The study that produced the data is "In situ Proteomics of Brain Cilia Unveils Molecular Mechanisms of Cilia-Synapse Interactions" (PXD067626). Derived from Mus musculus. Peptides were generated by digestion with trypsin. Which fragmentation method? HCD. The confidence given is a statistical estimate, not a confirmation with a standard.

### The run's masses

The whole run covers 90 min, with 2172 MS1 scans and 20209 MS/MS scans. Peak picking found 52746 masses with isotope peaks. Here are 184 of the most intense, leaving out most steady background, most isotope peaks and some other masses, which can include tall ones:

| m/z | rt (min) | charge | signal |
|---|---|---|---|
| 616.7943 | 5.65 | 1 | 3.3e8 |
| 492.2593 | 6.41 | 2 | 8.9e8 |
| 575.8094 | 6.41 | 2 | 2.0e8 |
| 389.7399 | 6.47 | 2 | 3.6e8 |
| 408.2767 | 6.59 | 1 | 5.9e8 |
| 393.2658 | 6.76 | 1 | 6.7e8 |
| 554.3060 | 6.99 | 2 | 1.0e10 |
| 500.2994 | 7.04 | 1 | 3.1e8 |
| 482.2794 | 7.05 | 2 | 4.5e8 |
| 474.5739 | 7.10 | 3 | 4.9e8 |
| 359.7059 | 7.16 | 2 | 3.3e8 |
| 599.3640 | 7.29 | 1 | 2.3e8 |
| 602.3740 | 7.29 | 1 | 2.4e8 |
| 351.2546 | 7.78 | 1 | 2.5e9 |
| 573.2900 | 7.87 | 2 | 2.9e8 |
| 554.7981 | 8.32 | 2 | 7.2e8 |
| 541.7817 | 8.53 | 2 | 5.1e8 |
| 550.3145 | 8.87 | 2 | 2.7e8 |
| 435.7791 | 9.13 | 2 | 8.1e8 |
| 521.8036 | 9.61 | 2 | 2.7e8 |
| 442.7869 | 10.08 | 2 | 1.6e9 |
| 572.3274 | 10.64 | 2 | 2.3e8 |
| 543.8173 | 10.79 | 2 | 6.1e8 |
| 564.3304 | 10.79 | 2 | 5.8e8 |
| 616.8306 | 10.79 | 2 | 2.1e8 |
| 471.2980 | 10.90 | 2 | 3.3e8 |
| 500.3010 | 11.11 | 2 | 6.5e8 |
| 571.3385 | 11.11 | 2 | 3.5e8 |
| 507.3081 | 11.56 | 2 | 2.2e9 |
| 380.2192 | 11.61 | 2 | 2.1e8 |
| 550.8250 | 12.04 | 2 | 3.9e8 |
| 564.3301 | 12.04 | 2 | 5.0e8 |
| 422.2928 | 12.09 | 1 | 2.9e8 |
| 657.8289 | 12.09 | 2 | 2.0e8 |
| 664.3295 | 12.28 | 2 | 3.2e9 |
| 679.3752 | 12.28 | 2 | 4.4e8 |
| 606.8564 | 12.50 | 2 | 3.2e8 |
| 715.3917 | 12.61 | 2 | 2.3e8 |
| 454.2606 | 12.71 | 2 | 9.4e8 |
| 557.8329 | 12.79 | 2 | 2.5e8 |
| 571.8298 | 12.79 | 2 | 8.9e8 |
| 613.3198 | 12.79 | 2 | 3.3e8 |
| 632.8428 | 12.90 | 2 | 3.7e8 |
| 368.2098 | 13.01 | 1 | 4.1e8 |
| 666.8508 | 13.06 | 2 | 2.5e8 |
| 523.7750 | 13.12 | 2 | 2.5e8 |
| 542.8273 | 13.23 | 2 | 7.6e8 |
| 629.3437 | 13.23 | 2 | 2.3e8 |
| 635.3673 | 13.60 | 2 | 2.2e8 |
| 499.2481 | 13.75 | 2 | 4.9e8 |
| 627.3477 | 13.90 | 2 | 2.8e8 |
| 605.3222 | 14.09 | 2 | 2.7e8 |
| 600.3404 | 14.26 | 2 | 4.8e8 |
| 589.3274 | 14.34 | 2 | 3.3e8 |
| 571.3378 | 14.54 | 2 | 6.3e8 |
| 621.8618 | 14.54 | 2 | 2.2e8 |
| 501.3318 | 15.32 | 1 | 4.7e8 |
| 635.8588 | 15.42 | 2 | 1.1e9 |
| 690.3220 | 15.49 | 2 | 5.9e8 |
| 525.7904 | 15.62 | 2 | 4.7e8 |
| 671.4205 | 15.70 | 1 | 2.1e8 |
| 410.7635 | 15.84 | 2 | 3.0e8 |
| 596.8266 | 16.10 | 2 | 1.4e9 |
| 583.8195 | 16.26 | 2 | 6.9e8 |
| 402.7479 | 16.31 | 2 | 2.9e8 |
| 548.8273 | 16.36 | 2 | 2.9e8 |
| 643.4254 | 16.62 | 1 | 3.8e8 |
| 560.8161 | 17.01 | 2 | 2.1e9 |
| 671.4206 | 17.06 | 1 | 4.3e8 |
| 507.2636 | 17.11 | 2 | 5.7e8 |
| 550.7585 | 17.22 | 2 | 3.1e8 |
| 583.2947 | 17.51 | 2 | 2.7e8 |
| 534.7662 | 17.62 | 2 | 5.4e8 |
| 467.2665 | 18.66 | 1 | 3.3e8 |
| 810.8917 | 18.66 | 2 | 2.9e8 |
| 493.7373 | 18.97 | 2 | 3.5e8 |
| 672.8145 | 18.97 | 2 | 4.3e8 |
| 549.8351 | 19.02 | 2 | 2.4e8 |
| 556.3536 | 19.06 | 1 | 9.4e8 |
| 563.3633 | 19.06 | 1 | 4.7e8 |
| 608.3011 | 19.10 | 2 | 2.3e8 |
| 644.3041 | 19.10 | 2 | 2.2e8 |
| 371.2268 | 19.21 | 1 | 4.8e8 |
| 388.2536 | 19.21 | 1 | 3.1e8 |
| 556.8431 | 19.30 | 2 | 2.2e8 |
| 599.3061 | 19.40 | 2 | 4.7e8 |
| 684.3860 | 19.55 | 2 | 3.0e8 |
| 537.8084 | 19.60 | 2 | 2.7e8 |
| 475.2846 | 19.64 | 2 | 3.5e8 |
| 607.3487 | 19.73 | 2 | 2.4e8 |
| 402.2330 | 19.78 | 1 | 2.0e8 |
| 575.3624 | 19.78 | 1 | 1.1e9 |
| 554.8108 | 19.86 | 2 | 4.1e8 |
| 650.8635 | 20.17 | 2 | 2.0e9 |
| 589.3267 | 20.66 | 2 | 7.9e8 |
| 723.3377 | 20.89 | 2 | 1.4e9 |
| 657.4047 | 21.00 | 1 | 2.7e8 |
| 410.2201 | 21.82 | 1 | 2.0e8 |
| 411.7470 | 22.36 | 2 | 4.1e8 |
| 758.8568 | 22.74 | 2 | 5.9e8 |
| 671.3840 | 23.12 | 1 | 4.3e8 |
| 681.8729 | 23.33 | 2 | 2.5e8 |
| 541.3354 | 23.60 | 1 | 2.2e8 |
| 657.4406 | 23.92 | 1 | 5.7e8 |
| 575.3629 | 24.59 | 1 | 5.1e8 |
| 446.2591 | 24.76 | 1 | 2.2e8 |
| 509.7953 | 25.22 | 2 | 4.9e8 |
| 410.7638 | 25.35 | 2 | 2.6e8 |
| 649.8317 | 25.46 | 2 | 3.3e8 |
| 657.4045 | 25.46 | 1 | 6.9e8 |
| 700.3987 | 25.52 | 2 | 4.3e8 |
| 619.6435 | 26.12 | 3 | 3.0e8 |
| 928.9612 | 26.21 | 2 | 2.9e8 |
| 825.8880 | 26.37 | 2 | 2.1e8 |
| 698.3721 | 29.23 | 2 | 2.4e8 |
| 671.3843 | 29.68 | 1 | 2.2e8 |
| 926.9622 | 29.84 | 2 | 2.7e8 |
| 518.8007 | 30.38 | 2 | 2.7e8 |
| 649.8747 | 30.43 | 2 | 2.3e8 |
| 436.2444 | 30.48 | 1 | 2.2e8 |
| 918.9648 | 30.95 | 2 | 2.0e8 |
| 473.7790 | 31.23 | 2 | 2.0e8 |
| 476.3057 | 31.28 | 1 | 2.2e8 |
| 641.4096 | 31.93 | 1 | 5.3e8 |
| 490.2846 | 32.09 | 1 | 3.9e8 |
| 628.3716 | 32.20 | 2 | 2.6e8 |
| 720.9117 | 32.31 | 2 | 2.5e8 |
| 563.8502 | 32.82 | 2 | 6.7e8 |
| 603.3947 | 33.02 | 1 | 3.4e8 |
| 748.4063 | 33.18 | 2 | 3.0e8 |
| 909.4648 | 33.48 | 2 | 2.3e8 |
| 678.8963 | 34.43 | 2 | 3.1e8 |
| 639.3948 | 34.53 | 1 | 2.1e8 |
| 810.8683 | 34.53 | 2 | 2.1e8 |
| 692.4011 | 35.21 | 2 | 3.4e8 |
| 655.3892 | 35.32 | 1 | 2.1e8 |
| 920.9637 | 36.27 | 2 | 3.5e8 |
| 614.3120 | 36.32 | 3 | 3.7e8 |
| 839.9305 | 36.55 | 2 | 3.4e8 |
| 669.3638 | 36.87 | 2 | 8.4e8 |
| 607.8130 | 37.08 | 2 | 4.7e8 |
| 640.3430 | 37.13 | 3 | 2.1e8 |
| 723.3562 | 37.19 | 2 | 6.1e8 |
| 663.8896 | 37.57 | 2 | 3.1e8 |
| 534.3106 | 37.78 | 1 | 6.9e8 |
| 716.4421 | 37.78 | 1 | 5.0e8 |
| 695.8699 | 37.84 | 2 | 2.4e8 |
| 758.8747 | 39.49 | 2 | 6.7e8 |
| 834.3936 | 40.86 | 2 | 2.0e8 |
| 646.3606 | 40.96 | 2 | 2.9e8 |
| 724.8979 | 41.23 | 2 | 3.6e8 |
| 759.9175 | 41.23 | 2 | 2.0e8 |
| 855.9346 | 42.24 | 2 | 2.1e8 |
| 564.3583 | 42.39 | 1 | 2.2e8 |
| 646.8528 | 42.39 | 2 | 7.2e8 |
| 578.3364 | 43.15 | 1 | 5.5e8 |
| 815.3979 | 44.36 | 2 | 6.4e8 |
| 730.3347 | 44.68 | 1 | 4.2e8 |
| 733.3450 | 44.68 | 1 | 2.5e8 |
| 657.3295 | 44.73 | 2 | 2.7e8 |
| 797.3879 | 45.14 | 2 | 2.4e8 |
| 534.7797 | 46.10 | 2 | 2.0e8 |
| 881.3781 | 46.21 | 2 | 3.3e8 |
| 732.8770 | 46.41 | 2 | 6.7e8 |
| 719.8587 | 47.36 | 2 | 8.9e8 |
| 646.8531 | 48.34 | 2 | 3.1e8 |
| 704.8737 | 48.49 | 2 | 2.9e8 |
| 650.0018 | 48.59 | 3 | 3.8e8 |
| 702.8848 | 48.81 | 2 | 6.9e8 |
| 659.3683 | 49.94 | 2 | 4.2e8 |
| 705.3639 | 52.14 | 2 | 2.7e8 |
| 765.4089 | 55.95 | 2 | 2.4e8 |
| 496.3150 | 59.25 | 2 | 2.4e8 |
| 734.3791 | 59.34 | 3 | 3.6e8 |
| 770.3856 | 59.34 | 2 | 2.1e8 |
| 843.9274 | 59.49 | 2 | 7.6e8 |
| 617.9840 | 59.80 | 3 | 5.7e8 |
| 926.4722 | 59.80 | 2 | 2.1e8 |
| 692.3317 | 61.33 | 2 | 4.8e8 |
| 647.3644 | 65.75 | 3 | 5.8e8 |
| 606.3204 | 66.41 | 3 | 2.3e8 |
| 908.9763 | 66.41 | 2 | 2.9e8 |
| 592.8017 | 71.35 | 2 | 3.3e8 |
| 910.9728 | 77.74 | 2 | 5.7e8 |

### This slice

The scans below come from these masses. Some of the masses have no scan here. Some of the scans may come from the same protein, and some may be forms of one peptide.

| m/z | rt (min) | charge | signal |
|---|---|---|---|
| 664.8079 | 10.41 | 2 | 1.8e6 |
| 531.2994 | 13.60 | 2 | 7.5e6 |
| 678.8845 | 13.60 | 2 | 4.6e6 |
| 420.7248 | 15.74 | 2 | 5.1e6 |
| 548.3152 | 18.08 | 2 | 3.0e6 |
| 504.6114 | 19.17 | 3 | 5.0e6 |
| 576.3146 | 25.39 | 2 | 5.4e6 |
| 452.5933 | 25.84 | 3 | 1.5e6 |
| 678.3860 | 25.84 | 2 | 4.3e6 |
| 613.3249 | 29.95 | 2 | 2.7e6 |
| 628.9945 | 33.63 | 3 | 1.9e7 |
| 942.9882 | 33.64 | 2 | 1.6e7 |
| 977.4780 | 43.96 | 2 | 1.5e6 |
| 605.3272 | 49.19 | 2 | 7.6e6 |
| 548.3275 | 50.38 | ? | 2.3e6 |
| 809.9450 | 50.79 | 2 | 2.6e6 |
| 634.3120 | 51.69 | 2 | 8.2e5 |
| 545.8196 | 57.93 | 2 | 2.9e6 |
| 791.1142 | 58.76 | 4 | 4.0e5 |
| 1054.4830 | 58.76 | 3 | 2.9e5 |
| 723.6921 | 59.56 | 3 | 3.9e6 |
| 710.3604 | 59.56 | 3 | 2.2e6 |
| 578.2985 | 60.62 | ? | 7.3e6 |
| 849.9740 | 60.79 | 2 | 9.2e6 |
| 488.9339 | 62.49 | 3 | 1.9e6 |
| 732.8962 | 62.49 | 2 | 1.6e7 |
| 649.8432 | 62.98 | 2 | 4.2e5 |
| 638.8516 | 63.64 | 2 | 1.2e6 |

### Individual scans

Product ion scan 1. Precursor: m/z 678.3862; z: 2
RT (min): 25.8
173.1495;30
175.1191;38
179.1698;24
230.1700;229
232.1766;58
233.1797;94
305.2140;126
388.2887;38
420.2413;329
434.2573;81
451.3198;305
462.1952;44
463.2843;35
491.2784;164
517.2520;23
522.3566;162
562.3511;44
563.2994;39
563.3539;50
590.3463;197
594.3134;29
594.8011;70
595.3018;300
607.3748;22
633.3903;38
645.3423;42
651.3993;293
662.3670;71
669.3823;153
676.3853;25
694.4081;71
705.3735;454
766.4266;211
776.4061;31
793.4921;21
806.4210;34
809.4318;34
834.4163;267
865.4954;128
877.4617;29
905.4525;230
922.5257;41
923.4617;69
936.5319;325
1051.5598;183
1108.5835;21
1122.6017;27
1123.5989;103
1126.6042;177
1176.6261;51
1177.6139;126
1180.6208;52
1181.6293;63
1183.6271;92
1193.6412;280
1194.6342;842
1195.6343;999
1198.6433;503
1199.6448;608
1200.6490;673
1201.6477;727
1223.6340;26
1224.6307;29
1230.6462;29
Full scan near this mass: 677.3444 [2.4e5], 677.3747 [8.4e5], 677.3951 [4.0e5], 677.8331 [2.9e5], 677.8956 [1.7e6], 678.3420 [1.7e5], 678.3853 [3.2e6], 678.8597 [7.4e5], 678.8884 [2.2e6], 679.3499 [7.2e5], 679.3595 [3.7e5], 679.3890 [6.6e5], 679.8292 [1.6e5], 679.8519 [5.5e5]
Call: (+304.21)-DAVDEAK(+304.21) 99%
Peak annotations: {"whole tag": 305.21, "b1+": 420.24, "y1+": 451.32, "a2+": 463.28, "b2+": 491.28, "y2+": 522.36, "a3+": 562.35, "b3+": 590.35, "y3-H2O+": 633.39, "y3+": 651.40, "p-H2O++": 669.38, "b4+": 705.37, "y4+": 766.43, "a5+": 806.42, "b5+": 834.42, "y5+": 865.50, "a6+": 877.46, "b6+": 905.45, "y6+": 936.53}

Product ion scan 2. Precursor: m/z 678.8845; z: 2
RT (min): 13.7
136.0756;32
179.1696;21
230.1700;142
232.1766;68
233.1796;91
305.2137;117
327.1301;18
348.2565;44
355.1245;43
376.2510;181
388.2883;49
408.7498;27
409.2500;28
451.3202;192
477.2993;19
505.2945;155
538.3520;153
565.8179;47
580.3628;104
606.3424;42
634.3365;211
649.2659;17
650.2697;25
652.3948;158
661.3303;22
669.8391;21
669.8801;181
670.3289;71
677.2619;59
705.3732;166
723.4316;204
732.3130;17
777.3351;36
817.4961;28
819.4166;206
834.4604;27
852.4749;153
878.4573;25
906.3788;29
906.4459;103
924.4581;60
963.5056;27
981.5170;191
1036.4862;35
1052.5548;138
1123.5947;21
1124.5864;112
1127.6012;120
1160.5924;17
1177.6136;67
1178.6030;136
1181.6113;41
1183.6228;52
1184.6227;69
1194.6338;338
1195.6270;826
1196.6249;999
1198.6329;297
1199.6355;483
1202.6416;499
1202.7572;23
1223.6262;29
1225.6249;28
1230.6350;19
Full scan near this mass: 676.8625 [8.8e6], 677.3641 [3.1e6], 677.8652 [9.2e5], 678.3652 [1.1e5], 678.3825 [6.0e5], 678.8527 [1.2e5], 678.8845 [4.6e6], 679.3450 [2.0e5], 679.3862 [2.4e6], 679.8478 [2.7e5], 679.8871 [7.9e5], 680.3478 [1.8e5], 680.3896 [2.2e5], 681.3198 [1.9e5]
Call: (+304.21)-AEEANSK(+304.21) 99%
Peak annotations: {"whole tag": 305.21, "a1+": 348.26, "b1+": 376.25, "y1+": 451.32, "a2+": 477.30, "b2+": 505.29, "y2+": 538.35, "a3+": 606.34, "b3+": 634.34, "y3+": 652.39, "p-H2O++": 669.88, "b4+": 705.37, "y4+": 723.43, "b5+": 819.42, "y5-H2O+": 834.46, "y5+": 852.47, "a6+": 878.46, "b6+": 906.45, "y6-H2O+": 963.51, "y6+": 981.52}

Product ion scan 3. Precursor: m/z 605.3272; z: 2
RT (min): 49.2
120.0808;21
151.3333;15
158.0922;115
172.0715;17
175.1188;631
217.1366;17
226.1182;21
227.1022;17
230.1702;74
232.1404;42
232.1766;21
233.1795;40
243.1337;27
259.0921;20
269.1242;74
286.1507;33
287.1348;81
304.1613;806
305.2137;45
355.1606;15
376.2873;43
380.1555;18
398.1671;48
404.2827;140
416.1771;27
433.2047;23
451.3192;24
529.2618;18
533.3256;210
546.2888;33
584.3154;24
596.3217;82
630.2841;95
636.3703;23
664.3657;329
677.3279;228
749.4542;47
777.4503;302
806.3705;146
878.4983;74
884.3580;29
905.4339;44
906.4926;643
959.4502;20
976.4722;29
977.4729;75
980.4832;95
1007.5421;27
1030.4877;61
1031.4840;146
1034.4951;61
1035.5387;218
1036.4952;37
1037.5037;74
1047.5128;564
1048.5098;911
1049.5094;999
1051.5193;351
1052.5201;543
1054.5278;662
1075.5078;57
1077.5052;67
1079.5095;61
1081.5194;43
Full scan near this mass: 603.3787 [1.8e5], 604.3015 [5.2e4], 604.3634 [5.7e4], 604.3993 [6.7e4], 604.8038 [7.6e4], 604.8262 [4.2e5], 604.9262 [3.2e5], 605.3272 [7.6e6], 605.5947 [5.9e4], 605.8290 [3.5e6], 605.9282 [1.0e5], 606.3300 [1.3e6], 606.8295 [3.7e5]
Call: (+304.21)-VEMLEER 99%
Peak annotations: {"y1-NH3+": 158.09, "y1+": 175.12, "int. LE": 243.13, "int. EE": 259.09, "y2-H2O+": 286.15, "y2-NH3+": 287.13, "y2+": 304.16, "whole tag": 305.21, "a1+": 376.29, "b1+": 404.28, "y3-NH3+": 416.18, "y3+": 433.20, "y4-NH3+": 529.26, "b2+": 533.33, "y4+": 546.29, "p-H2O++": 596.32, "a3+": 636.37, "b3+": 664.37, "y5+": 677.33, "a4+": 749.45, "b4+": 777.45, "y6+": 806.37, "a5+": 878.50, "b5+": 906.49, "a6+": 1007.54, "b6+": 1035.54}

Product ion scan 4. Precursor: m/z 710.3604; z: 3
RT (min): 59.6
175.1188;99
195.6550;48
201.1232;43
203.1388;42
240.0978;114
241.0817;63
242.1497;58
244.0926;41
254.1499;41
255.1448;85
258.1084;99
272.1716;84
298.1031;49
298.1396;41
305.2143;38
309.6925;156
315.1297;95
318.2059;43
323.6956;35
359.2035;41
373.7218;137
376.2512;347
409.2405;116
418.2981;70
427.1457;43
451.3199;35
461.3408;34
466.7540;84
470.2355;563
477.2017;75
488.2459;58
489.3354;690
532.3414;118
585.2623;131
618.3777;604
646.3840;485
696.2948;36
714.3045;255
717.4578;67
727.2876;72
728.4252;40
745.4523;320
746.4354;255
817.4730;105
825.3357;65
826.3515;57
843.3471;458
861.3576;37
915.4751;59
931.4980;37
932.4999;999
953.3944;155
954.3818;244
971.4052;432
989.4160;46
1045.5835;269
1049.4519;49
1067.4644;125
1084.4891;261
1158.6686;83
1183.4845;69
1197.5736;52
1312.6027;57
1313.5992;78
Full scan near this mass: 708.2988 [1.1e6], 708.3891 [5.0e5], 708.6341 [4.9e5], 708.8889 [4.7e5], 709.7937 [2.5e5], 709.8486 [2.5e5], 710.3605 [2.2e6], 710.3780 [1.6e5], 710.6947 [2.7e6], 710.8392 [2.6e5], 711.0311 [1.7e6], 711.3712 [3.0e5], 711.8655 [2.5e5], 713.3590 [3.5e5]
Call: no peptide assigned

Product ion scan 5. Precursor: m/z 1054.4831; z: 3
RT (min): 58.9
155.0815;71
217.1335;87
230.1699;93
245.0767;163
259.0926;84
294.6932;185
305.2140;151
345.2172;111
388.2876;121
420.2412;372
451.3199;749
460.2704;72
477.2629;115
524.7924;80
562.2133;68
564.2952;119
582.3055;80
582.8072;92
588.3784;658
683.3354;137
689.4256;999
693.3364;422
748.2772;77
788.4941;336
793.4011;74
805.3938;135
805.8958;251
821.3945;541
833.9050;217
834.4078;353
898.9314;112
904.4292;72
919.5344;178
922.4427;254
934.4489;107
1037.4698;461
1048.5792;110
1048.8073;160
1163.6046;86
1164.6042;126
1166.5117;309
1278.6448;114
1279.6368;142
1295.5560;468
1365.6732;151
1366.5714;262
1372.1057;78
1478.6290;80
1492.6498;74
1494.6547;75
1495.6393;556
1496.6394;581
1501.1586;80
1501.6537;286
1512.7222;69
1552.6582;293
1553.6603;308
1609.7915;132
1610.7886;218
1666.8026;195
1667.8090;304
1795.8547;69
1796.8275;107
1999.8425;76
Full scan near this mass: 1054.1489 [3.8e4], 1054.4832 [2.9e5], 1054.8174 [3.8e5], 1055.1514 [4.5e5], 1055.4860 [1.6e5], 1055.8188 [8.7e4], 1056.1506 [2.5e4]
Call: (+304.21)-DGSEQTDEEAEGPFSDDEMVTHK(+304.21) 99%
Peak annotations: {"int. GP": 155.08, "int. DE": 245.08, "int. EE": 259.09, "y2++": 294.69, "whole tag": 305.21, "y3++": 345.22, "b1+": 420.24, "y1+": 451.32, "y5++": 460.27, "b2+": 477.26, "y6++": 524.79, "int. PFSDD": 562.21, "b3+": 564.30, "y7++": 582.31, "y7++ isotope": 582.81, "y2+": 588.38, "y9++": 683.34, "y3+": 689.43, "b4+": 693.34, "y4+": 788.49, "a5+": 793.40, "y11++": 805.39, "y11++ isotope": 805.90, "b5+": 821.39, "y12++": 833.91, "y12++ isotope": 834.41, "b6-H2O+": 904.43, "y5+": 919.53, "b6+": 922.44, "b7+": 1037.47, "y6+": 1048.58, "p-NH3+++": 1048.81, "y7+": 1163.60, "b8+": 1166.51, "b9+": 1295.56, "y9+": 1365.67, "b11+": 1495.64, "b11+ isotope": 1496.64, "y10+": 1512.72, "b12+": 1552.66, "b12+ isotope": 1553.66, "y11+": 1609.79, "y11+ isotope": 1610.79, "y12+": 1666.80, "y12+ isotope": 1667.81, "y13+": 1795.85}

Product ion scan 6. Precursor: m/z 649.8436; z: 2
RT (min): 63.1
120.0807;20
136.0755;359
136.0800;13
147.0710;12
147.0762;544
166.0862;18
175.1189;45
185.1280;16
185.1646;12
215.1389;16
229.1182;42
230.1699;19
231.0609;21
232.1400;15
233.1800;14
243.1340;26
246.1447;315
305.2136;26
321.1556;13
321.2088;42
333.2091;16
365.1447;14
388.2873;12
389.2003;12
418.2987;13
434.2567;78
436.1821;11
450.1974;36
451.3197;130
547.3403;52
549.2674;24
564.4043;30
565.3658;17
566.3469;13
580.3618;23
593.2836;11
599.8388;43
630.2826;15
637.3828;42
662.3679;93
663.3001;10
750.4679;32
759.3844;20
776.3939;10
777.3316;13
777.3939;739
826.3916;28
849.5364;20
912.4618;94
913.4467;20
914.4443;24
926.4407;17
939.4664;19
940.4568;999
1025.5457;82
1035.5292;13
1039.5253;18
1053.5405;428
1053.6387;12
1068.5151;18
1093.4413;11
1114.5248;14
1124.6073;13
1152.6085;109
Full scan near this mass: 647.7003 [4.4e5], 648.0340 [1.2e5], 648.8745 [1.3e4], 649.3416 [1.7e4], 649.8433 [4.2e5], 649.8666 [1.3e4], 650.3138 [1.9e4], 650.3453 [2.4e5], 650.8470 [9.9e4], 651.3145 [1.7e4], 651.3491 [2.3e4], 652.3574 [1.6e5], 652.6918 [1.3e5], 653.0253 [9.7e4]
Call: (+304.21)-EIDDYIVQ 99%
Peak annotations: {"imm(Y)": 136.08, "y1+": 147.08, "y2-NH3+": 229.12, "int. DD": 231.06, "y2+": 246.14, "whole tag": 305.21, "b1+": 434.26, "b2+": 547.34, "b3+": 662.37, "b4-H2O+": 759.38, "b4+": 777.39, "a5+": 912.46, "b5+": 940.46, "a6+": 1025.55, "b6-H2O+": 1035.53, "b6+": 1053.54, "a7+": 1124.61, "b7+": 1152.61}

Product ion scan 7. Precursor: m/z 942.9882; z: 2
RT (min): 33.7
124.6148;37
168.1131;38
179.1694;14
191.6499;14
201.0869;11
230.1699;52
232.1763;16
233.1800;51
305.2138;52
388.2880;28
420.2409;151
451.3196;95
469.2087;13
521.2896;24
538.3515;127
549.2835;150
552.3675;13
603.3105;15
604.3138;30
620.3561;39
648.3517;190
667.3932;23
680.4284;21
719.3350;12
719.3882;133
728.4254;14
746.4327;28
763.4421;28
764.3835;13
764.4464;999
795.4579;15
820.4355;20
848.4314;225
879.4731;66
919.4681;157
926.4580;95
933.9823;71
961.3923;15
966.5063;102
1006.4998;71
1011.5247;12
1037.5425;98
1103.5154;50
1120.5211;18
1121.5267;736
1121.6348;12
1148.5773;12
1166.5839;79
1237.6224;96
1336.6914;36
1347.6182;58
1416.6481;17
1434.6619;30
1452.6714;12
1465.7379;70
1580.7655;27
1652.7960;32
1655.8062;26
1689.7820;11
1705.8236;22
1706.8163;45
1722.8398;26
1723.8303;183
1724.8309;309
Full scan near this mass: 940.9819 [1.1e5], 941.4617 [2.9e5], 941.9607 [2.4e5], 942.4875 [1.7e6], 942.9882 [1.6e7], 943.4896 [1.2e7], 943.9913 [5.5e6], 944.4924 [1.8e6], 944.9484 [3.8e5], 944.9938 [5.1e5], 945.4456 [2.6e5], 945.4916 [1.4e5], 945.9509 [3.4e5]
Call: (+304.21)-DEVAEASDPESK(+304.21) 99%
Peak annotations: {"int. AE": 201.09, "whole tag": 305.21, "b1+": 420.24, "y1+": 451.32, "a2+": 521.29, "y2+": 538.35, "b2+": 549.28, "a3+": 620.36, "b3+": 648.35, "y3+": 667.39, "b4+": 719.39, "y4-H2O+": 746.43, "y4+": 764.45, "a5+": 820.44, "b5+": 848.43, "y5+": 879.47, "b6+": 919.47, "p-H2O++": 933.98, "y6+": 966.51, "b7+": 1006.50, "y7+": 1037.54, "b8-H2O+": 1103.52, "b8+": 1121.53, "y8-H2O+": 1148.58, "y8+": 1166.58, "y9+": 1237.62, "y10+": 1336.69, "b10+": 1347.62, "b11-H2O+": 1416.65, "b11+": 1434.66, "y11+": 1465.74}

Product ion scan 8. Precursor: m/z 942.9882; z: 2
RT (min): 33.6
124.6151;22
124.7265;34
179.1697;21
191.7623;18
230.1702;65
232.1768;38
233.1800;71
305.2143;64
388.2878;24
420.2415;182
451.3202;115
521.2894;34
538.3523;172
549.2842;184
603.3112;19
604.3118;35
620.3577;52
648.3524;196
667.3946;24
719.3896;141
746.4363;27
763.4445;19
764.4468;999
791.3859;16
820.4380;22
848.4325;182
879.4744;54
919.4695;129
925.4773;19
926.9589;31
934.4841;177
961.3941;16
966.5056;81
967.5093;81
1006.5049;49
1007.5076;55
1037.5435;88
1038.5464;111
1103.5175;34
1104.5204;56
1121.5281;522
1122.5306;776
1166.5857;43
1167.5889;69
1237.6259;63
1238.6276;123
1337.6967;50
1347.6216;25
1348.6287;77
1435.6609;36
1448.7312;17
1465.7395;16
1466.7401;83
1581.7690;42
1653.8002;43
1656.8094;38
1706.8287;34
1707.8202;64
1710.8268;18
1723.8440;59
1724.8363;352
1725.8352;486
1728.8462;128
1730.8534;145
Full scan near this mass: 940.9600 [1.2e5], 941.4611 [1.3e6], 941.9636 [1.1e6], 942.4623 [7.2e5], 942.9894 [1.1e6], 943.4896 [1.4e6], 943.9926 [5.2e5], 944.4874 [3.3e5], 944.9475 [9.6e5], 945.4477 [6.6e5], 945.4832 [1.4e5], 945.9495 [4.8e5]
Same precursor as scan 7 and at about the same time. The peaks in common include that scan's y3+, y4+, y5+, y6+, y7+, y8+, y9+ and y11+.
Call: (+304.21)-DEVAEASDPESK(+304.21) 99%
Peak annotations: {"whole tag": 305.21, "b1+": 420.24, "y1+": 451.32, "a2+": 521.29, "y2+": 538.35, "b2+": 549.28, "a3+": 620.36, "b3+": 648.35, "y3+": 667.39, "b4+": 719.39, "y4-H2O+": 746.44, "y4+": 764.45, "a5+": 820.44, "b5+": 848.43, "y5+": 879.47, "b6+": 919.47, "y6+": 966.51, "y6+ isotope": 967.51, "b7+": 1006.50, "b7+ isotope": 1007.51, "y7+": 1037.54, "y7+ isotope": 1038.55, "b8-H2O+": 1103.52, "b8+": 1121.53, "y8+": 1166.59, "y9+": 1237.63, "b10+": 1347.62, "y11+": 1465.74}

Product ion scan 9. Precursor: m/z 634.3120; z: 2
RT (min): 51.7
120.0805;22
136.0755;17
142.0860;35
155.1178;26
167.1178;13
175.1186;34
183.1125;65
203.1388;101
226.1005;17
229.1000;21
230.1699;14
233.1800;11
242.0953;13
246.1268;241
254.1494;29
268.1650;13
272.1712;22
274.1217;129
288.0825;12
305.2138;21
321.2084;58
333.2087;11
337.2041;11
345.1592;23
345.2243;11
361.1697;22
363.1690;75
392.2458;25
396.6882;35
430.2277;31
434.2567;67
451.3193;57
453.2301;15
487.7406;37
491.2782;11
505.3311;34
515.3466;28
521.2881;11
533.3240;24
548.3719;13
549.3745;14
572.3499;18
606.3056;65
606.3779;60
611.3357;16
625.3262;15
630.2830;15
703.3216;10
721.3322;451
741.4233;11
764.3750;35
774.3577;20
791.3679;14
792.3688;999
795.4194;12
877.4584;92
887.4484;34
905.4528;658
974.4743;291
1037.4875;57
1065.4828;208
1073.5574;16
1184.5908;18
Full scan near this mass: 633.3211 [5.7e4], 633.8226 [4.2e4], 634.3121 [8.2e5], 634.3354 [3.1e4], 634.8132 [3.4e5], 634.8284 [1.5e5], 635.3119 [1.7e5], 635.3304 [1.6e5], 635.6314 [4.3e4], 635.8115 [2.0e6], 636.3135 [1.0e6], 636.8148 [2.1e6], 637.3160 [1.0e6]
Call: (+304.21)-EGDDAIC(+57.02)LA 99%
Peak annotations: {"y2+": 203.14, "int. IC(+57.02)-CO": 246.13, "int. IC(+57.02)": 274.12, "int. GDD": 288.08, "whole tag": 305.21, "y3-H2O+": 345.16, "y3+": 363.17, "b1+": 434.26, "b2+": 491.28, "b3+": 606.31, "b4-H2O+": 703.32, "b4+": 721.33, "a5+": 764.38, "b5-H2O+": 774.36, "b5+": 792.37, "a6+": 877.46, "b6-H2O+": 887.45, "b6+": 905.45, "a7+": 1037.49, "b7+": 1065.48}

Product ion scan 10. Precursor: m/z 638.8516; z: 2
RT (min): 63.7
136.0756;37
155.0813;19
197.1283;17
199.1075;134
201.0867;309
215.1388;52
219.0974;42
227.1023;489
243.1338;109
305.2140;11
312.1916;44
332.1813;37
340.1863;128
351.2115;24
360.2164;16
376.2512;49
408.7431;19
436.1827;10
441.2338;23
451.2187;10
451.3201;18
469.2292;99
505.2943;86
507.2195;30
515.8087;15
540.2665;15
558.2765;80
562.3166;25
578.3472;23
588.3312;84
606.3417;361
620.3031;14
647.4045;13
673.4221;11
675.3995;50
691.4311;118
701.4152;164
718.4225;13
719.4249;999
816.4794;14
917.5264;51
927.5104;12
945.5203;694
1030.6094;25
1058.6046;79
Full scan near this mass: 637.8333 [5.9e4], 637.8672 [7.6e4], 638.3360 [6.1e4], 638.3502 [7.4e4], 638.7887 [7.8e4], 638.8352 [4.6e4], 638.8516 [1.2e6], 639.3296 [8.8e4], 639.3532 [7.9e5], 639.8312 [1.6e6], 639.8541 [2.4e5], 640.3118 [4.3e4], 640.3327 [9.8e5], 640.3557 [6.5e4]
Call: (+304.21)-AETLPEIEA 99%
Peak annotations: {"int. TL-H2O": 197.13, "int. PE-CO": 199.11, "y2-H2O+": 201.09, "int. TL": 215.14, "y2+": 219.10, "int. PE": 227.10, "int. EI": 243.13, "whole tag": 305.21, "int. TLP": 312.19, "y3+": 332.18, "int. LPE": 340.19, "b1+": 376.25, "int. ETLP": 441.23, "int. PEIE": 469.23, "b2+": 505.29, "y5-H2O+": 540.27, "y5+": 558.28, "a3+": 578.35, "b3-H2O+": 588.33, "b3+": 606.34, "a4+": 691.43, "b4-H2O+": 701.42, "b4+": 719.42, "b5+": 816.48, "a6+": 917.53, "b6-H2O+": 927.51, "b6+": 945.52, "a7+": 1030.61, "b7+": 1058.60}

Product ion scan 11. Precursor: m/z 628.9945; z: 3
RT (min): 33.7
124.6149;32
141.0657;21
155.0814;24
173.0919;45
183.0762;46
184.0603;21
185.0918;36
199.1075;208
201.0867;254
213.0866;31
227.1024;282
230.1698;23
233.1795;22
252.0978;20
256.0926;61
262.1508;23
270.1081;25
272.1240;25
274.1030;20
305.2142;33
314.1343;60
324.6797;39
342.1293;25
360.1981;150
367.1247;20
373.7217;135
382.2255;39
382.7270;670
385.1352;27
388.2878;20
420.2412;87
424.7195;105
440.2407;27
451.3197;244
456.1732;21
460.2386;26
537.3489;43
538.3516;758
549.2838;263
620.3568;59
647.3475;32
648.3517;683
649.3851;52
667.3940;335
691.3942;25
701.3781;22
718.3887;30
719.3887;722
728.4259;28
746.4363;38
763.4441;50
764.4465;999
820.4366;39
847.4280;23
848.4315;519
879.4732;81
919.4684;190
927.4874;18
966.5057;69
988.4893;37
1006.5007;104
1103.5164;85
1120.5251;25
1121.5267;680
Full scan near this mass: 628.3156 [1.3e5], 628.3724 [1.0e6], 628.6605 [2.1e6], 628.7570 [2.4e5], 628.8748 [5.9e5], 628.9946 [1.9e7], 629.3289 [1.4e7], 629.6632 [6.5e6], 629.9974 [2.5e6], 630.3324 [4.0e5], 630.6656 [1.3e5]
Same neutral mass as scan 7, in a different charge state and at about the same time. The peaks in common include that scan's b7+, b8+, y1+, y2+, y3+, y4+, y5+ and y6+.
Call: (+304.21)-DEVAEASDPESK(+304.21) 99%
Peak annotations: {"int. AE-CO": 173.09, "int. AE-H2O": 183.08, "int. DP-CO": 185.09, "int. PE-CO": 199.11, "int. AE": 201.09, "int. DP": 213.09, "int. PE": 227.10, "int. ASD-H2O": 256.09, "int. AEA": 272.12, "int. ASD": 274.10, "whole tag": 305.21, "int. PES": 314.13, "int. DPE": 342.13, "y4-H2O++": 373.72, "y4++": 382.73, "b1+": 420.24, "y5++": 440.24, "y1+": 451.32, "y2+": 538.35, "b2+": 549.28, "a3+": 620.36, "b3+": 648.35, "y3-H2O+": 649.39, "y3+": 667.39, "a4+": 691.39, "b4-H2O+": 701.38, "b4+": 719.39, "y4-H2O+": 746.44, "y4+": 764.45, "a5+": 820.44, "b5+": 848.43, "y5+": 879.47, "b6+": 919.47, "y6+": 966.51, "b7-H2O+": 988.49, "b7+": 1006.50, "b8-H2O+": 1103.52, "b8+": 1121.53}

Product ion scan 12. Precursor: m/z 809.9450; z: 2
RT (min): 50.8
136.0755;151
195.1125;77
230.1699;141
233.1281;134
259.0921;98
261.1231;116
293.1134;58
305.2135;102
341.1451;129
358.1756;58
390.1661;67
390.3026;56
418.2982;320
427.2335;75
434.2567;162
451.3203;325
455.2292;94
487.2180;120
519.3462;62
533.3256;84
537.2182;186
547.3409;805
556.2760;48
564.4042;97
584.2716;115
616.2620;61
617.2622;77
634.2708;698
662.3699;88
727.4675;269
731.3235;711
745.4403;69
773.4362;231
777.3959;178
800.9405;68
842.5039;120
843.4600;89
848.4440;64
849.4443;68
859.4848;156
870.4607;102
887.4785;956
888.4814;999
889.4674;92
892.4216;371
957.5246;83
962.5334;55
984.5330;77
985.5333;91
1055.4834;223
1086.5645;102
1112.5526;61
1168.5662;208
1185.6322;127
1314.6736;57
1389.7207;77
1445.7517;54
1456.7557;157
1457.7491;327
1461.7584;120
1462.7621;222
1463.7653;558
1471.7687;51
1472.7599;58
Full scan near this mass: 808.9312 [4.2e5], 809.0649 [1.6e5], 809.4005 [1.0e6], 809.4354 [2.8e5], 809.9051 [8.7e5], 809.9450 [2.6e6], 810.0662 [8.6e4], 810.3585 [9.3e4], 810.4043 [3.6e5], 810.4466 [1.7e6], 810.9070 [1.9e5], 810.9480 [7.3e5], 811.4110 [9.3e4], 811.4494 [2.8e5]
Call: (+304.21)-EIDDVYEK(+304.21) 90%
Peak annotations: {"imm(Y)": 136.08, "whole tag": 305.21, "b1+": 434.26, "y1+": 451.32, "a2+": 519.35, "b2+": 547.34, "b3+": 662.37, "b4+": 777.40, "p-H2O++": 800.94, "y4+": 842.50, "y5+": 957.52, "b7+": 1168.57, "y7+": 1185.63}

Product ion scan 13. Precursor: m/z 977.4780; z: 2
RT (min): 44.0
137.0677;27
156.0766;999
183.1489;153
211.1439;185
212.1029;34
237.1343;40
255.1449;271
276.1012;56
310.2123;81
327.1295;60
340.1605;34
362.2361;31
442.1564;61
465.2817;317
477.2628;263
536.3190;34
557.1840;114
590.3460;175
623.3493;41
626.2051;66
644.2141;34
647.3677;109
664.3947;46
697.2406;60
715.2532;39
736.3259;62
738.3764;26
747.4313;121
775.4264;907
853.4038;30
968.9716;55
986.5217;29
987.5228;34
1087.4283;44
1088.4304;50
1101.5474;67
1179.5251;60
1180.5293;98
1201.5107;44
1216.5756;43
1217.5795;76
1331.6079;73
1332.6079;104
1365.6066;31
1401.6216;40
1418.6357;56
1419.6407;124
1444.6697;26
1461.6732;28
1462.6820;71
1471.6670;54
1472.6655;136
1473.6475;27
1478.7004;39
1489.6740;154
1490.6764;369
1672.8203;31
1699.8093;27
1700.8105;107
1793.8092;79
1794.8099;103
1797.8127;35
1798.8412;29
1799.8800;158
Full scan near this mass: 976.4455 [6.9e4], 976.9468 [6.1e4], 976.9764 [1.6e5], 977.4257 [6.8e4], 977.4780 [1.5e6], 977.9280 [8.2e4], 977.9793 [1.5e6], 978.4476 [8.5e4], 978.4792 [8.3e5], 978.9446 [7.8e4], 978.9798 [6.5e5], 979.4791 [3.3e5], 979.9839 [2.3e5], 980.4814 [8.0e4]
Call: (+304.21)-GDIGQPNDDDSAPLVH 99%
Peak annotations: {"y1+": 156.08, "int. PL-CO": 183.15, "int. PL": 211.14, "int. PN": 212.10, "y2-H2O+": 237.13, "y2+": 255.14, "int. PLV": 310.21, "int. PND": 327.13, "int. QPN": 340.16, "b1+": 362.24, "int. PNDD": 442.16, "y4+": 465.28, "b2+": 477.26, "y5+": 536.32, "int. PNDDD": 557.18, "b3+": 590.35, "y6+": 623.35, "int. PNDDDS": 644.21, "b4+": 647.37, "y7+": 738.38, "a5+": 747.43, "b5+": 775.43, "y8+": 853.40, "p-NH3++": 968.97, "b7+": 986.52, "b7+ isotope": 987.52, "b8+": 1101.55, "y11+": 1179.53, "b9+": 1216.58, "b10+": 1331.61, "b10+ isotope": 1332.61, "b11+": 1418.64, "a12+": 1461.67, "b12-H2O+": 1471.67, "b12+": 1489.67, "b14+": 1699.81}

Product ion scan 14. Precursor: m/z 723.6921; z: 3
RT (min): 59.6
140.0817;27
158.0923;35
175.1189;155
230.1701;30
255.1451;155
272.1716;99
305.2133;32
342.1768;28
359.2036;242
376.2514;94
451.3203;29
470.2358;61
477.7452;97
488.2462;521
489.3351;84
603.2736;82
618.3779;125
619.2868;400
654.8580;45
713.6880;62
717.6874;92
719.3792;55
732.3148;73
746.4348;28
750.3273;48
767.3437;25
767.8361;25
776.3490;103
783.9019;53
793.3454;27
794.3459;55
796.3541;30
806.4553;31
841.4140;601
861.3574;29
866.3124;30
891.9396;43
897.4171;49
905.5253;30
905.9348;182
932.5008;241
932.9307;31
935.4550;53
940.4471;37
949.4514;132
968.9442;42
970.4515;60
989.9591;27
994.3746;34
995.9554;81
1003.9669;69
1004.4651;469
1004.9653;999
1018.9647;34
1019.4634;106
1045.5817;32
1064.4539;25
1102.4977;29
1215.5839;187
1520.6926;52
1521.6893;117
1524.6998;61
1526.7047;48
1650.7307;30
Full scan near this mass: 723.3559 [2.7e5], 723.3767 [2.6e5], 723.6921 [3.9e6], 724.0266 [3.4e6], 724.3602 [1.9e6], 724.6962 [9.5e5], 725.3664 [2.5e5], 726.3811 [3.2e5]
Call: (+304.21)-AIEQADLLQEEDESPR plus a sodium ion in place of a proton (+21.982 Da), site not determined 90%
Peak annotations: {"y1-NH3+": 158.09, "y1+": 175.12, "y2-NH3+": 255.15, "y2+": 272.17, "whole tag": 305.21, "y3-NH3+": 342.18, "y3+": 359.20, "b1+": 376.25, "y4-H2O+": 470.24, "y4+": 488.25, "b2+": 489.34, "y5+": 603.27, "b3+": 618.38, "p-H2O+++": 717.69, "y6+": 732.31, "b4+": 746.43, "y13-H2O++": 767.34, "y13-NH3++": 767.84, "y13++": 776.35, "y7+": 861.36, "y15++": 897.42, "y9+": 1102.50, "y10+": 1215.58}

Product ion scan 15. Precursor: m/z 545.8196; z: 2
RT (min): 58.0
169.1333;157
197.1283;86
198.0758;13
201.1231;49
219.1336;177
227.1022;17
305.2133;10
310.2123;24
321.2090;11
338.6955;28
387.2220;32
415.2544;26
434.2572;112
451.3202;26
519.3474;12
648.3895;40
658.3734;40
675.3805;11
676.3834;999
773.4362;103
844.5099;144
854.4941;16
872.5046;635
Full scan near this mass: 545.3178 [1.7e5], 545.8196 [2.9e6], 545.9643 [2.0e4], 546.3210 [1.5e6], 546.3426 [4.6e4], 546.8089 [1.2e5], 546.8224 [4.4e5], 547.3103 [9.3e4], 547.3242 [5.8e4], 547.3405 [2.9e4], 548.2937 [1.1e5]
Call: (+304.21)-EIEPVLS 95%
Peak annotations: {"int. PV-CO": 169.13, "int. PV": 197.13, "y2-H2O+": 201.12, "y2+": 219.13, "int. EP": 227.10, "whole tag": 305.21, "int. PVL": 310.21, "y4+": 415.25, "b1+": 434.26, "a2+": 519.35, "a3+": 648.39, "b3-H2O+": 658.37, "b3+": 676.38, "b4+": 773.44, "a5+": 844.51, "b5-H2O+": 854.49, "b5+": 872.50}

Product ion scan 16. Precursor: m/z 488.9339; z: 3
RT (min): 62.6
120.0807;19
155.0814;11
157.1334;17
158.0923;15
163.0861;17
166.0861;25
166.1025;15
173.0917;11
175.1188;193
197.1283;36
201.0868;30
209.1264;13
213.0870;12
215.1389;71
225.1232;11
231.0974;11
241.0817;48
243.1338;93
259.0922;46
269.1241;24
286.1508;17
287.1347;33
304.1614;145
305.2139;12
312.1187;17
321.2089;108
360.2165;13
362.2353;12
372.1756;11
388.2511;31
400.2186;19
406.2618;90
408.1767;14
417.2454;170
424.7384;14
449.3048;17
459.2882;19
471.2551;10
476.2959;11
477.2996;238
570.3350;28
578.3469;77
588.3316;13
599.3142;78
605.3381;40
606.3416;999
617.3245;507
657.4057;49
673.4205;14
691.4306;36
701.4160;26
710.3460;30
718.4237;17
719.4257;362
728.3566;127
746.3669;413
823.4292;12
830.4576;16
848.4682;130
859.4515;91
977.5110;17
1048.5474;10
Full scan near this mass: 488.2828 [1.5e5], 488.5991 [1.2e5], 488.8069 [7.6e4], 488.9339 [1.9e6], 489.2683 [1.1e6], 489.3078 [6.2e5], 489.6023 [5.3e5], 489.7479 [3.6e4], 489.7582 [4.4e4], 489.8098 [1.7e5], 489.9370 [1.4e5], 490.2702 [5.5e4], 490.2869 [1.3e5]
Call: (+304.21)-TAELEEALER 99%
Peak annotations: {"y1-NH3+": 158.09, "int. AE-CO": 173.09, "y1+": 175.12, "int. AE": 201.09, "y3++": 209.13, "int. EL-CO": 215.14, "int. EL-H2O": 225.12, "int. EE-CO": 231.10, "int. EE-H2O": 241.08, "int. EL": 243.13, "int. EE": 259.09, "y2-H2O+": 286.15, "y2-NH3+": 287.13, "y2+": 304.16, "whole tag": 305.21, "int. ELE": 372.18, "y3-NH3+": 400.22, "b1+": 406.26, "y3+": 417.25, "a2+": 449.30, "b2-H2O+": 459.29, "y4-NH3+": 471.26, "b2+": 477.30, "a3+": 578.35, "b3-H2O+": 588.33, "y5-H2O+": 599.31, "b3+": 606.34, "y5+": 617.32, "a4+": 691.43, "b4-H2O+": 701.42, "b4+": 719.43, "y6-H2O+": 728.36, "y6+": 746.37, "b5-H2O+": 830.46, "b5+": 848.47, "y7+": 859.45, "b6+": 977.51, "b7+": 1048.55}

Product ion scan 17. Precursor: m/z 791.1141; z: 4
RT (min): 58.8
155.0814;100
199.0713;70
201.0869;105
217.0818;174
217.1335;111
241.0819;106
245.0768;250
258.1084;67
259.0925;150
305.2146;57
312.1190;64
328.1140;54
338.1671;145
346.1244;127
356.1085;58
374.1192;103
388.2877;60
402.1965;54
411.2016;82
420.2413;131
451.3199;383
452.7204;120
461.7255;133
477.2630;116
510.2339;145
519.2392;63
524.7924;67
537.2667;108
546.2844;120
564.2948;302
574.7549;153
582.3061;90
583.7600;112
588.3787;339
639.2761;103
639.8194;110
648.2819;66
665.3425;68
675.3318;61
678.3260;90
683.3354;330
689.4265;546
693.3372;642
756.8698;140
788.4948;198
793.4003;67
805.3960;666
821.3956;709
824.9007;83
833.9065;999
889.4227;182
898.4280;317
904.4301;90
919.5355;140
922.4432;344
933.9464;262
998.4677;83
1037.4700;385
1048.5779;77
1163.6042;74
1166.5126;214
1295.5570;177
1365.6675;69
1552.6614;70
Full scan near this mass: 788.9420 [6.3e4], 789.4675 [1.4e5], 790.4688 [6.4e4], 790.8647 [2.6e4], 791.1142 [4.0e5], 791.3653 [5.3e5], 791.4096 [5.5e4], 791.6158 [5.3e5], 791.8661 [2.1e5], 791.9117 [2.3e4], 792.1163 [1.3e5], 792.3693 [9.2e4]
The same neutral mass as scan 5, in a different charge state and at about the same time. Shared peaks include that scan's y6+, y6++, y7+, y7++, y9+, y9++, y11++ and y12++.
Call: (+304.21)-DGSEQTDEEAEGPFSDDEMVTHK(+304.21) 99%
Peak annotations: {"int. GP": 155.08, "int. SE-H2O": 199.07, "int. EA": 201.09, "int. SE": 217.08, "int. EE-H2O": 241.08, "int. DE": 245.08, "int. EQ": 258.11, "int. EE": 259.09, "whole tag": 305.21, "int. TDE-H2O": 328.11, "int. TDE": 346.12, "int. DEE-H2O": 356.11, "int. DEE": 374.12, "b1+": 420.24, "y1+": 451.32, "b2+": 477.26, "y6++": 524.79, "y11+++": 537.27, "b3-H2O+": 546.28, "b3+": 564.29, "y7++": 582.31, "y2+": 588.38, "y8++": 639.82, "a4+": 665.34, "b4-H2O+": 675.33, "y9++": 683.34, "y3+": 689.43, "b4+": 693.34, "y10++": 756.87, "y4+": 788.49, "a5+": 793.40, "y11++": 805.40, "b5+": 821.40, "y12-H2O++": 824.90, "y12++": 833.91, "y13-H2O++": 889.42, "y13++": 898.43, "b6-H2O+": 904.43, "y5+": 919.54, "b6+": 922.44, "y14++": 933.95, "y15++": 998.47, "b7+": 1037.47, "y6+": 1048.58, "y7+": 1163.60, "b8+": 1166.51, "b9+": 1295.56, "y9+": 1365.67, "b12+": 1552.66}

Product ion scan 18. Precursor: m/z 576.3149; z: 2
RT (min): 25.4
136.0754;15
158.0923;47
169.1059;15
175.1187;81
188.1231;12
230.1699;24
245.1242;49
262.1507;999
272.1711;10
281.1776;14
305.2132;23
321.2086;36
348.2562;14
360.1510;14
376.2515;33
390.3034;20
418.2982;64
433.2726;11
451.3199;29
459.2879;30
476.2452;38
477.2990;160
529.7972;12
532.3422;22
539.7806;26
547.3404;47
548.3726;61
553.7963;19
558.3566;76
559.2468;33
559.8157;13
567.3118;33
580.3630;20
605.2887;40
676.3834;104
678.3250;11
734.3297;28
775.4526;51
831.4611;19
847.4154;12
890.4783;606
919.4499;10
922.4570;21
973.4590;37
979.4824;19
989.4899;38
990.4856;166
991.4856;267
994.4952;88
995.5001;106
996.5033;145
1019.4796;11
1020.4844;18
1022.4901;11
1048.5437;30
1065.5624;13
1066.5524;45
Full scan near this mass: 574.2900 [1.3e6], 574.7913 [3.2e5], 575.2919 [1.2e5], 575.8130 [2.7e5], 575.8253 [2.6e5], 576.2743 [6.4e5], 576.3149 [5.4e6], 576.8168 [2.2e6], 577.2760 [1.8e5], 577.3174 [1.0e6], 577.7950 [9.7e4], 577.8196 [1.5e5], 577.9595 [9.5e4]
Call: (+304.21)-IEEVDSR 99%
Peak annotations: {"y1-NH3+": 158.09, "y1+": 175.12, "y2-NH3+": 245.12, "y2+": 262.15, "whole tag": 305.21, "y3-NH3+": 360.15, "a1+": 390.30, "b1+": 418.30, "y4+": 476.25, "b2+": 547.34, "p-H2O++": 567.31, "y5+": 605.29, "b3+": 676.38, "y6+": 734.33, "b4+": 775.45, "b5+": 890.48}

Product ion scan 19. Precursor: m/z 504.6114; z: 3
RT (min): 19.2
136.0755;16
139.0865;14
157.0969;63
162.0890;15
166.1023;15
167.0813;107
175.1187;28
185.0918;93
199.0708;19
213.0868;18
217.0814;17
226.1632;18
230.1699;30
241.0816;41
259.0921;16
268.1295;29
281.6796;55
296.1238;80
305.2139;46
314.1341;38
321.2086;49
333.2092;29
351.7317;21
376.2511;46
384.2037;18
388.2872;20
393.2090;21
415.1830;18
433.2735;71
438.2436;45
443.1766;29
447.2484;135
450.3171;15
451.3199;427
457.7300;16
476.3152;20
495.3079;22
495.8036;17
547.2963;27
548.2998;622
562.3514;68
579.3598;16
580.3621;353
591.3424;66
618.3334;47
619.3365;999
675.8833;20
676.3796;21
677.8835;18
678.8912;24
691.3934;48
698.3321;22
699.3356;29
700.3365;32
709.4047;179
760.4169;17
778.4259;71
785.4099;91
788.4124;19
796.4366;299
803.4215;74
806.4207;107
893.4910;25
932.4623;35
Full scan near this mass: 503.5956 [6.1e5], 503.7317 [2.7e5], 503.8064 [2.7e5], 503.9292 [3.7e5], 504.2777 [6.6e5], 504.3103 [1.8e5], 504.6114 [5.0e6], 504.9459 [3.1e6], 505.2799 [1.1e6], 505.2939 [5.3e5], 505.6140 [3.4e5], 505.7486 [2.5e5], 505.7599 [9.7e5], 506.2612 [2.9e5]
Call: (+304.21)-AGDAPSEEK(+304.21) 99%
Peak annotations: {"int. PS-CO": 157.10, "int. PS-H2O": 167.08, "int. PS": 185.09, "int. SE-H2O": 199.07, "int. SE": 217.08, "y1++": 226.16, "int. EE-H2O": 241.08, "int. EE": 259.09, "y2-H2O++": 281.68, "int. PSE-H2O": 296.12, "whole tag": 305.21, "int. PSE": 314.13, "b1+": 376.25, "b2+": 433.27, "y5-H2O++": 438.24, "int. PSEE": 443.18, "y5++": 447.25, "y1+": 451.32, "b3+": 548.30, "y2-H2O+": 562.35, "y2+": 580.36, "a4+": 591.34, "b4+": 619.34, "y3-H2O+": 691.39, "y3+": 709.40, "y4-H2O+": 778.43, "b6-H2O+": 785.41, "y4+": 796.44, "b6+": 803.42, "y5+": 893.49, "b7+": 932.46}

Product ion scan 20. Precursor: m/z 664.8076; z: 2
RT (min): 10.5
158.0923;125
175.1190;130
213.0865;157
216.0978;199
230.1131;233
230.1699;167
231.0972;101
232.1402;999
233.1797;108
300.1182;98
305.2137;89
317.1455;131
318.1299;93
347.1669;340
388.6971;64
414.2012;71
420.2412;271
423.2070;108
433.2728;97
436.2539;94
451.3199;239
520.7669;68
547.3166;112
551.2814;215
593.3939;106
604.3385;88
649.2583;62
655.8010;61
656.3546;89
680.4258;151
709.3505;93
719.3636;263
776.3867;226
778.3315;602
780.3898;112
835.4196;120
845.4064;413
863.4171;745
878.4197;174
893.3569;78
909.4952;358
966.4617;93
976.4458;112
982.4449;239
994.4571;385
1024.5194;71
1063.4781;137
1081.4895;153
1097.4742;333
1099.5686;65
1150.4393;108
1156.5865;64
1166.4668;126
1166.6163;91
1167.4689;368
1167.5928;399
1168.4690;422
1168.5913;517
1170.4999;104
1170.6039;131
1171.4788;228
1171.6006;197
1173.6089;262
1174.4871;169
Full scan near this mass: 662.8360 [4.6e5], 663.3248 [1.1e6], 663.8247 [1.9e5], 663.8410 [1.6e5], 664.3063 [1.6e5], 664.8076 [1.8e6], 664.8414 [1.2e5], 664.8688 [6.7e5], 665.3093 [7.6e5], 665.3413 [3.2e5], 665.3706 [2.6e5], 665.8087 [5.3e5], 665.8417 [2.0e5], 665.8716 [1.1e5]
Call: (+304.21)-MDGTASDDGR 99%
Peak annotations: {"y1-NH3+": 158.09, "y1+": 175.12, "int. GTA": 230.11, "y2+": 232.14, "whole tag": 305.21, "int. GTAS": 317.15, "y3+": 347.17, "b1+": 436.25, "b2+": 551.28, "p-H2O++": 655.80, "b4+": 709.35, "y8+": 778.33, "b5+": 780.39, "y9+": 893.36, "b7+": 982.44, "b8+": 1097.47}

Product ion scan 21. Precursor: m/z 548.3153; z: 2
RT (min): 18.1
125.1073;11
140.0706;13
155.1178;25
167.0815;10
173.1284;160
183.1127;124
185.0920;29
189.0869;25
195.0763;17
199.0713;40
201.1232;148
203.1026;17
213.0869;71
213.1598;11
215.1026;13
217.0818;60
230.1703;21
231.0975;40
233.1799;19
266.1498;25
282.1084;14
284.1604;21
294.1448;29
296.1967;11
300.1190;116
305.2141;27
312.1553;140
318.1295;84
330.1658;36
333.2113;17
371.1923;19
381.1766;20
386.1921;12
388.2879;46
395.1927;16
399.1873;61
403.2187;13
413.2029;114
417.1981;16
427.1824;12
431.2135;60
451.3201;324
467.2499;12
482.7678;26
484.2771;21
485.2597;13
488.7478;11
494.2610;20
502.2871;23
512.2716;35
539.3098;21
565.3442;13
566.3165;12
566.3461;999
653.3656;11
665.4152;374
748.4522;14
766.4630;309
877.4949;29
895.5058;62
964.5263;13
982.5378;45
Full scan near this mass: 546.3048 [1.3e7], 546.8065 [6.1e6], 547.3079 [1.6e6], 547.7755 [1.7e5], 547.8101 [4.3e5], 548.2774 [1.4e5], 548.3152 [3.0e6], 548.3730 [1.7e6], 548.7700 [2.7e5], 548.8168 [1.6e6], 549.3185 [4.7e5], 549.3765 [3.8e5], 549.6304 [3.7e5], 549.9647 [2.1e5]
Call: LSETVDK(+304.21) 99%
Peak annotations: {"a2+": 173.13, "b2-H2O+": 183.11, "int. SE-CO": 189.09, "int. SE-H2O": 199.07, "b2+": 201.12, "int. ET-CO": 203.10, "int. ET-H2O": 213.09, "int. VD": 215.10, "int. SE": 217.08, "int. ET": 231.10, "int. SET-H2O": 300.12, "whole tag": 305.21, "b3-H2O+": 312.16, "int. SET": 318.13, "b3+": 330.17, "a4+": 403.22, "b4-H2O+": 413.20, "int. SETV": 417.20, "b4+": 431.21, "y1+": 451.32, "y6-H2O++": 482.77, "b5-H2O+": 512.27, "p-H2O++": 539.31, "y2+": 566.35, "y3+": 665.42, "y4-H2O+": 748.45, "y4+": 766.46, "y5-H2O+": 877.49, "y5+": 895.51, "y6-H2O+": 964.53, "y6+": 982.54}

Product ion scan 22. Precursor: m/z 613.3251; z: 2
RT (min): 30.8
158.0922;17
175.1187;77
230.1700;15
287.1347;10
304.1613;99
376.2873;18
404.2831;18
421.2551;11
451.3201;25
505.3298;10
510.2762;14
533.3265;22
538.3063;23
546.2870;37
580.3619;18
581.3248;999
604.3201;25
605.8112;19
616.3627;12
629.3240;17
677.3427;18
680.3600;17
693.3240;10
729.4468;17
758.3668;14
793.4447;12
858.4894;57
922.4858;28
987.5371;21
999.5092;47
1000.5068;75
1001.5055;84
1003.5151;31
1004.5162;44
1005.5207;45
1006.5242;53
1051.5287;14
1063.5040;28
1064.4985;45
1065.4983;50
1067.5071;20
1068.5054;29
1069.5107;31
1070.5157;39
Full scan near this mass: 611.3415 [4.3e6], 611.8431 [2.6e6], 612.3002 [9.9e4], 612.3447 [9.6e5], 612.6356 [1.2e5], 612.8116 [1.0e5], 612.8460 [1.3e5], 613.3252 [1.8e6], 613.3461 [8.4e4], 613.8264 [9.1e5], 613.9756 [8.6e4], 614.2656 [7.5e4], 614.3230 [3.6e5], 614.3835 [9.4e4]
Relative to scan 3, this peptide measures about 16.00 Da heavier. Recurring here: that scan's b1+, b2+, y1+, y2+ and y4+. Moved by the same mass: that scan's b3+ to 680.36, b4+ to 793.44, b5+ to 922.49, b6+ to 1051.53, y5+ to 693.32.
Call: (+304.21)-VEM(+15.99)LEER 99%
Peak annotations: {"y1-NH3+": 158.09, "y1+": 175.12, "y2-NH3+": 287.13, "y2+": 304.16, "a1+": 376.29, "b1+": 404.28, "a2+": 505.33, "b2+": 533.33, "y4+": 546.29, "p-CH4SO++": 581.32, "p-H2O++": 604.32, "b3-CH4SO+": 616.36, "y5-CH4SO+": 629.32, "b3+": 680.36, "y5+": 693.32, "b4-CH4SO+": 729.45, "y6-CH4SO+": 758.37, "b4+": 793.44, "b5-CH4SO+": 858.49, "b5+": 922.49, "b6-CH4SO+": 987.54, "b6+": 1051.53}

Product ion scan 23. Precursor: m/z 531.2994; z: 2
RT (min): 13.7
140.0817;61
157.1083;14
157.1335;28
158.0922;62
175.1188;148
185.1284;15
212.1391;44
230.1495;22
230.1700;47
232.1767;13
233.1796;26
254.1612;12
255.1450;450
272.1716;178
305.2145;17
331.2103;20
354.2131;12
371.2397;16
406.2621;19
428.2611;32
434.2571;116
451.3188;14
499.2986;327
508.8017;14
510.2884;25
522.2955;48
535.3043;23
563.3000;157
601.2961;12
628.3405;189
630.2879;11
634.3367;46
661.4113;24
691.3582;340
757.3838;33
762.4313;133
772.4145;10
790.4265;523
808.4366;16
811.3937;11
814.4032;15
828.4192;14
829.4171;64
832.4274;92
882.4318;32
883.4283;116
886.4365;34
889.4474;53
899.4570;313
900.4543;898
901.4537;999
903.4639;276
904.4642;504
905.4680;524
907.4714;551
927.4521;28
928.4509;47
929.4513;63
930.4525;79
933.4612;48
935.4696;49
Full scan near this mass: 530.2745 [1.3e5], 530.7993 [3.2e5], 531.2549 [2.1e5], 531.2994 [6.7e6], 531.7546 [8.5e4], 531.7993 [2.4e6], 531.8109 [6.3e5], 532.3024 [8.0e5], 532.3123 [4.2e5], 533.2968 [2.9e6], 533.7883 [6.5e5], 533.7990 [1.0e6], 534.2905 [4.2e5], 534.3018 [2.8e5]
Call: (+304.21)-EEAGVPR 99%
Peak annotations: {"y1-H2O+": 157.11, "y1-NH3+": 158.09, "y1+": 175.12, "y2-H2O+": 254.16, "y2-NH3+": 255.15, "y2+": 272.17, "whole tag": 305.21, "y3-NH3+": 354.21, "y3+": 371.24, "a1+": 406.26, "y4+": 428.26, "b1+": 434.26, "y5+": 499.30, "p-H2O++": 522.30, "a2+": 535.30, "b2+": 563.30, "y6+": 628.34, "b3+": 634.34, "b4+": 691.36, "a5+": 762.43, "b5-H2O+": 772.41, "b5+": 790.43}

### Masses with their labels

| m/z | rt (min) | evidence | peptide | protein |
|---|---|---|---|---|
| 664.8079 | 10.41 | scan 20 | (+304.21)-MDGTASDDGR | Clasp2 |
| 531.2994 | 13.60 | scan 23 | (+304.21)-EEAGVPR | Ppfia3 |
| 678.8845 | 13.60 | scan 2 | (+304.21)-AEEANSK(+304.21) | Ppfia3 |
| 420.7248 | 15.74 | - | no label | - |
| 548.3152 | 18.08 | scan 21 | LSETVDK(+304.21) | Ppfia3 |
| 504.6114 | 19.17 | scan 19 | (+304.21)-AGDAPSEEK(+304.21) | Gap43 |
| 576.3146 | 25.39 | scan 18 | (+304.21)-IEEVDSR | Shank1 (or a close relative) |
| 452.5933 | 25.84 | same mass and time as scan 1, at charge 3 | (+304.21)-DAVDEAK(+304.21) | Gap43 |
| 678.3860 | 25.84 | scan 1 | (+304.21)-DAVDEAK(+304.21) | Gap43 |
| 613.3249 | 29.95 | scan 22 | (+304.21)-VEM(+15.99)LEER | Nos1 |
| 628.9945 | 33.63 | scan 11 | (+304.21)-DEVAEASDPESK(+304.21) | Htt |
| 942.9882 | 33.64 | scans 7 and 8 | (+304.21)-DEVAEASDPESK(+304.21) | Htt |
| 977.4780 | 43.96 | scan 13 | (+304.21)-GDIGQPNDDDSAPLVH | Htt |
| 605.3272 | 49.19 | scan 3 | (+304.21)-VEMLEER | Nos1 |
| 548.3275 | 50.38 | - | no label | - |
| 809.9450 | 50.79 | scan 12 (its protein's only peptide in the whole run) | (+304.21)-EIDDVYEK(+304.21) | Ing2 (rests on one peptide) |
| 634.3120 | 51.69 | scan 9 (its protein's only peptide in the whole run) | (+304.21)-EGDDAIC(+57.02)LA | Kcnma1 (rests on one peptide) |
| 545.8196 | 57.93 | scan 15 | (+304.21)-EIEPVLS | Nos1 |
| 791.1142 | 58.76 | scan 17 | (+304.21)-DGSEQTDEEAEGPFSDDEMVTHK(+304.21) | Reep3 |
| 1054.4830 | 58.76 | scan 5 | (+304.21)-DGSEQTDEEAEGPFSDDEMVTHK(+304.21) | Reep3 |
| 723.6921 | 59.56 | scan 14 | (+304.21)-AIEQADLLQEEDESPR and a sodium ion in place of a proton (+21.982 Da), position not fixed by the fragments | Ap1s1 |
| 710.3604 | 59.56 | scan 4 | no label | - |
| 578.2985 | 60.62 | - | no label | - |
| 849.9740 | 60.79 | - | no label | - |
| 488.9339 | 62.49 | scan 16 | (+304.21)-TAELEEALER | Ppfia3 |
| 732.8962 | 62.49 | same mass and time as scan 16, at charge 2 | (+304.21)-TAELEEALER | Ppfia3 |
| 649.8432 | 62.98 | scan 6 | (+304.21)-EIDDYIVQ | Reep3 |
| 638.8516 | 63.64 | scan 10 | (+304.21)-AETLPEIEA | Ppfia3 |

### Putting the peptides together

- Scans 1 and 19: 2 peptides of Neuromodulin (Gap43, P06837). These scans cover residues 105-113 and 200-206 of its 227 residues.
- Scans 2, 10, 16, 21 and 23: 5 peptides of Liprin-alpha-3 (Ppfia3, P60469). These scans cover residues 235-244, 280-286, 368-376, 430-436 and 698-704 of its 1194 residues.
- Scans 3, 15 and 22: 2 peptides of Nitric oxide synthase 1 (Nos1, Q9Z0J4). These scans cover residues 203-209 and 1063-1069 of its 1429 residues.
- Scans 5, 6 and 17: 2 peptides of Receptor expression-enhancing protein 3 (Reep3, Q99KK1). These scans cover residues 102-109 and 195-217 of its 254 residues.
- Scans 7, 8, 11 and 13: 2 peptides of Huntingtin (Htt, P42859). These scans cover residues 631-642 and 648-663 of its 3119 residues.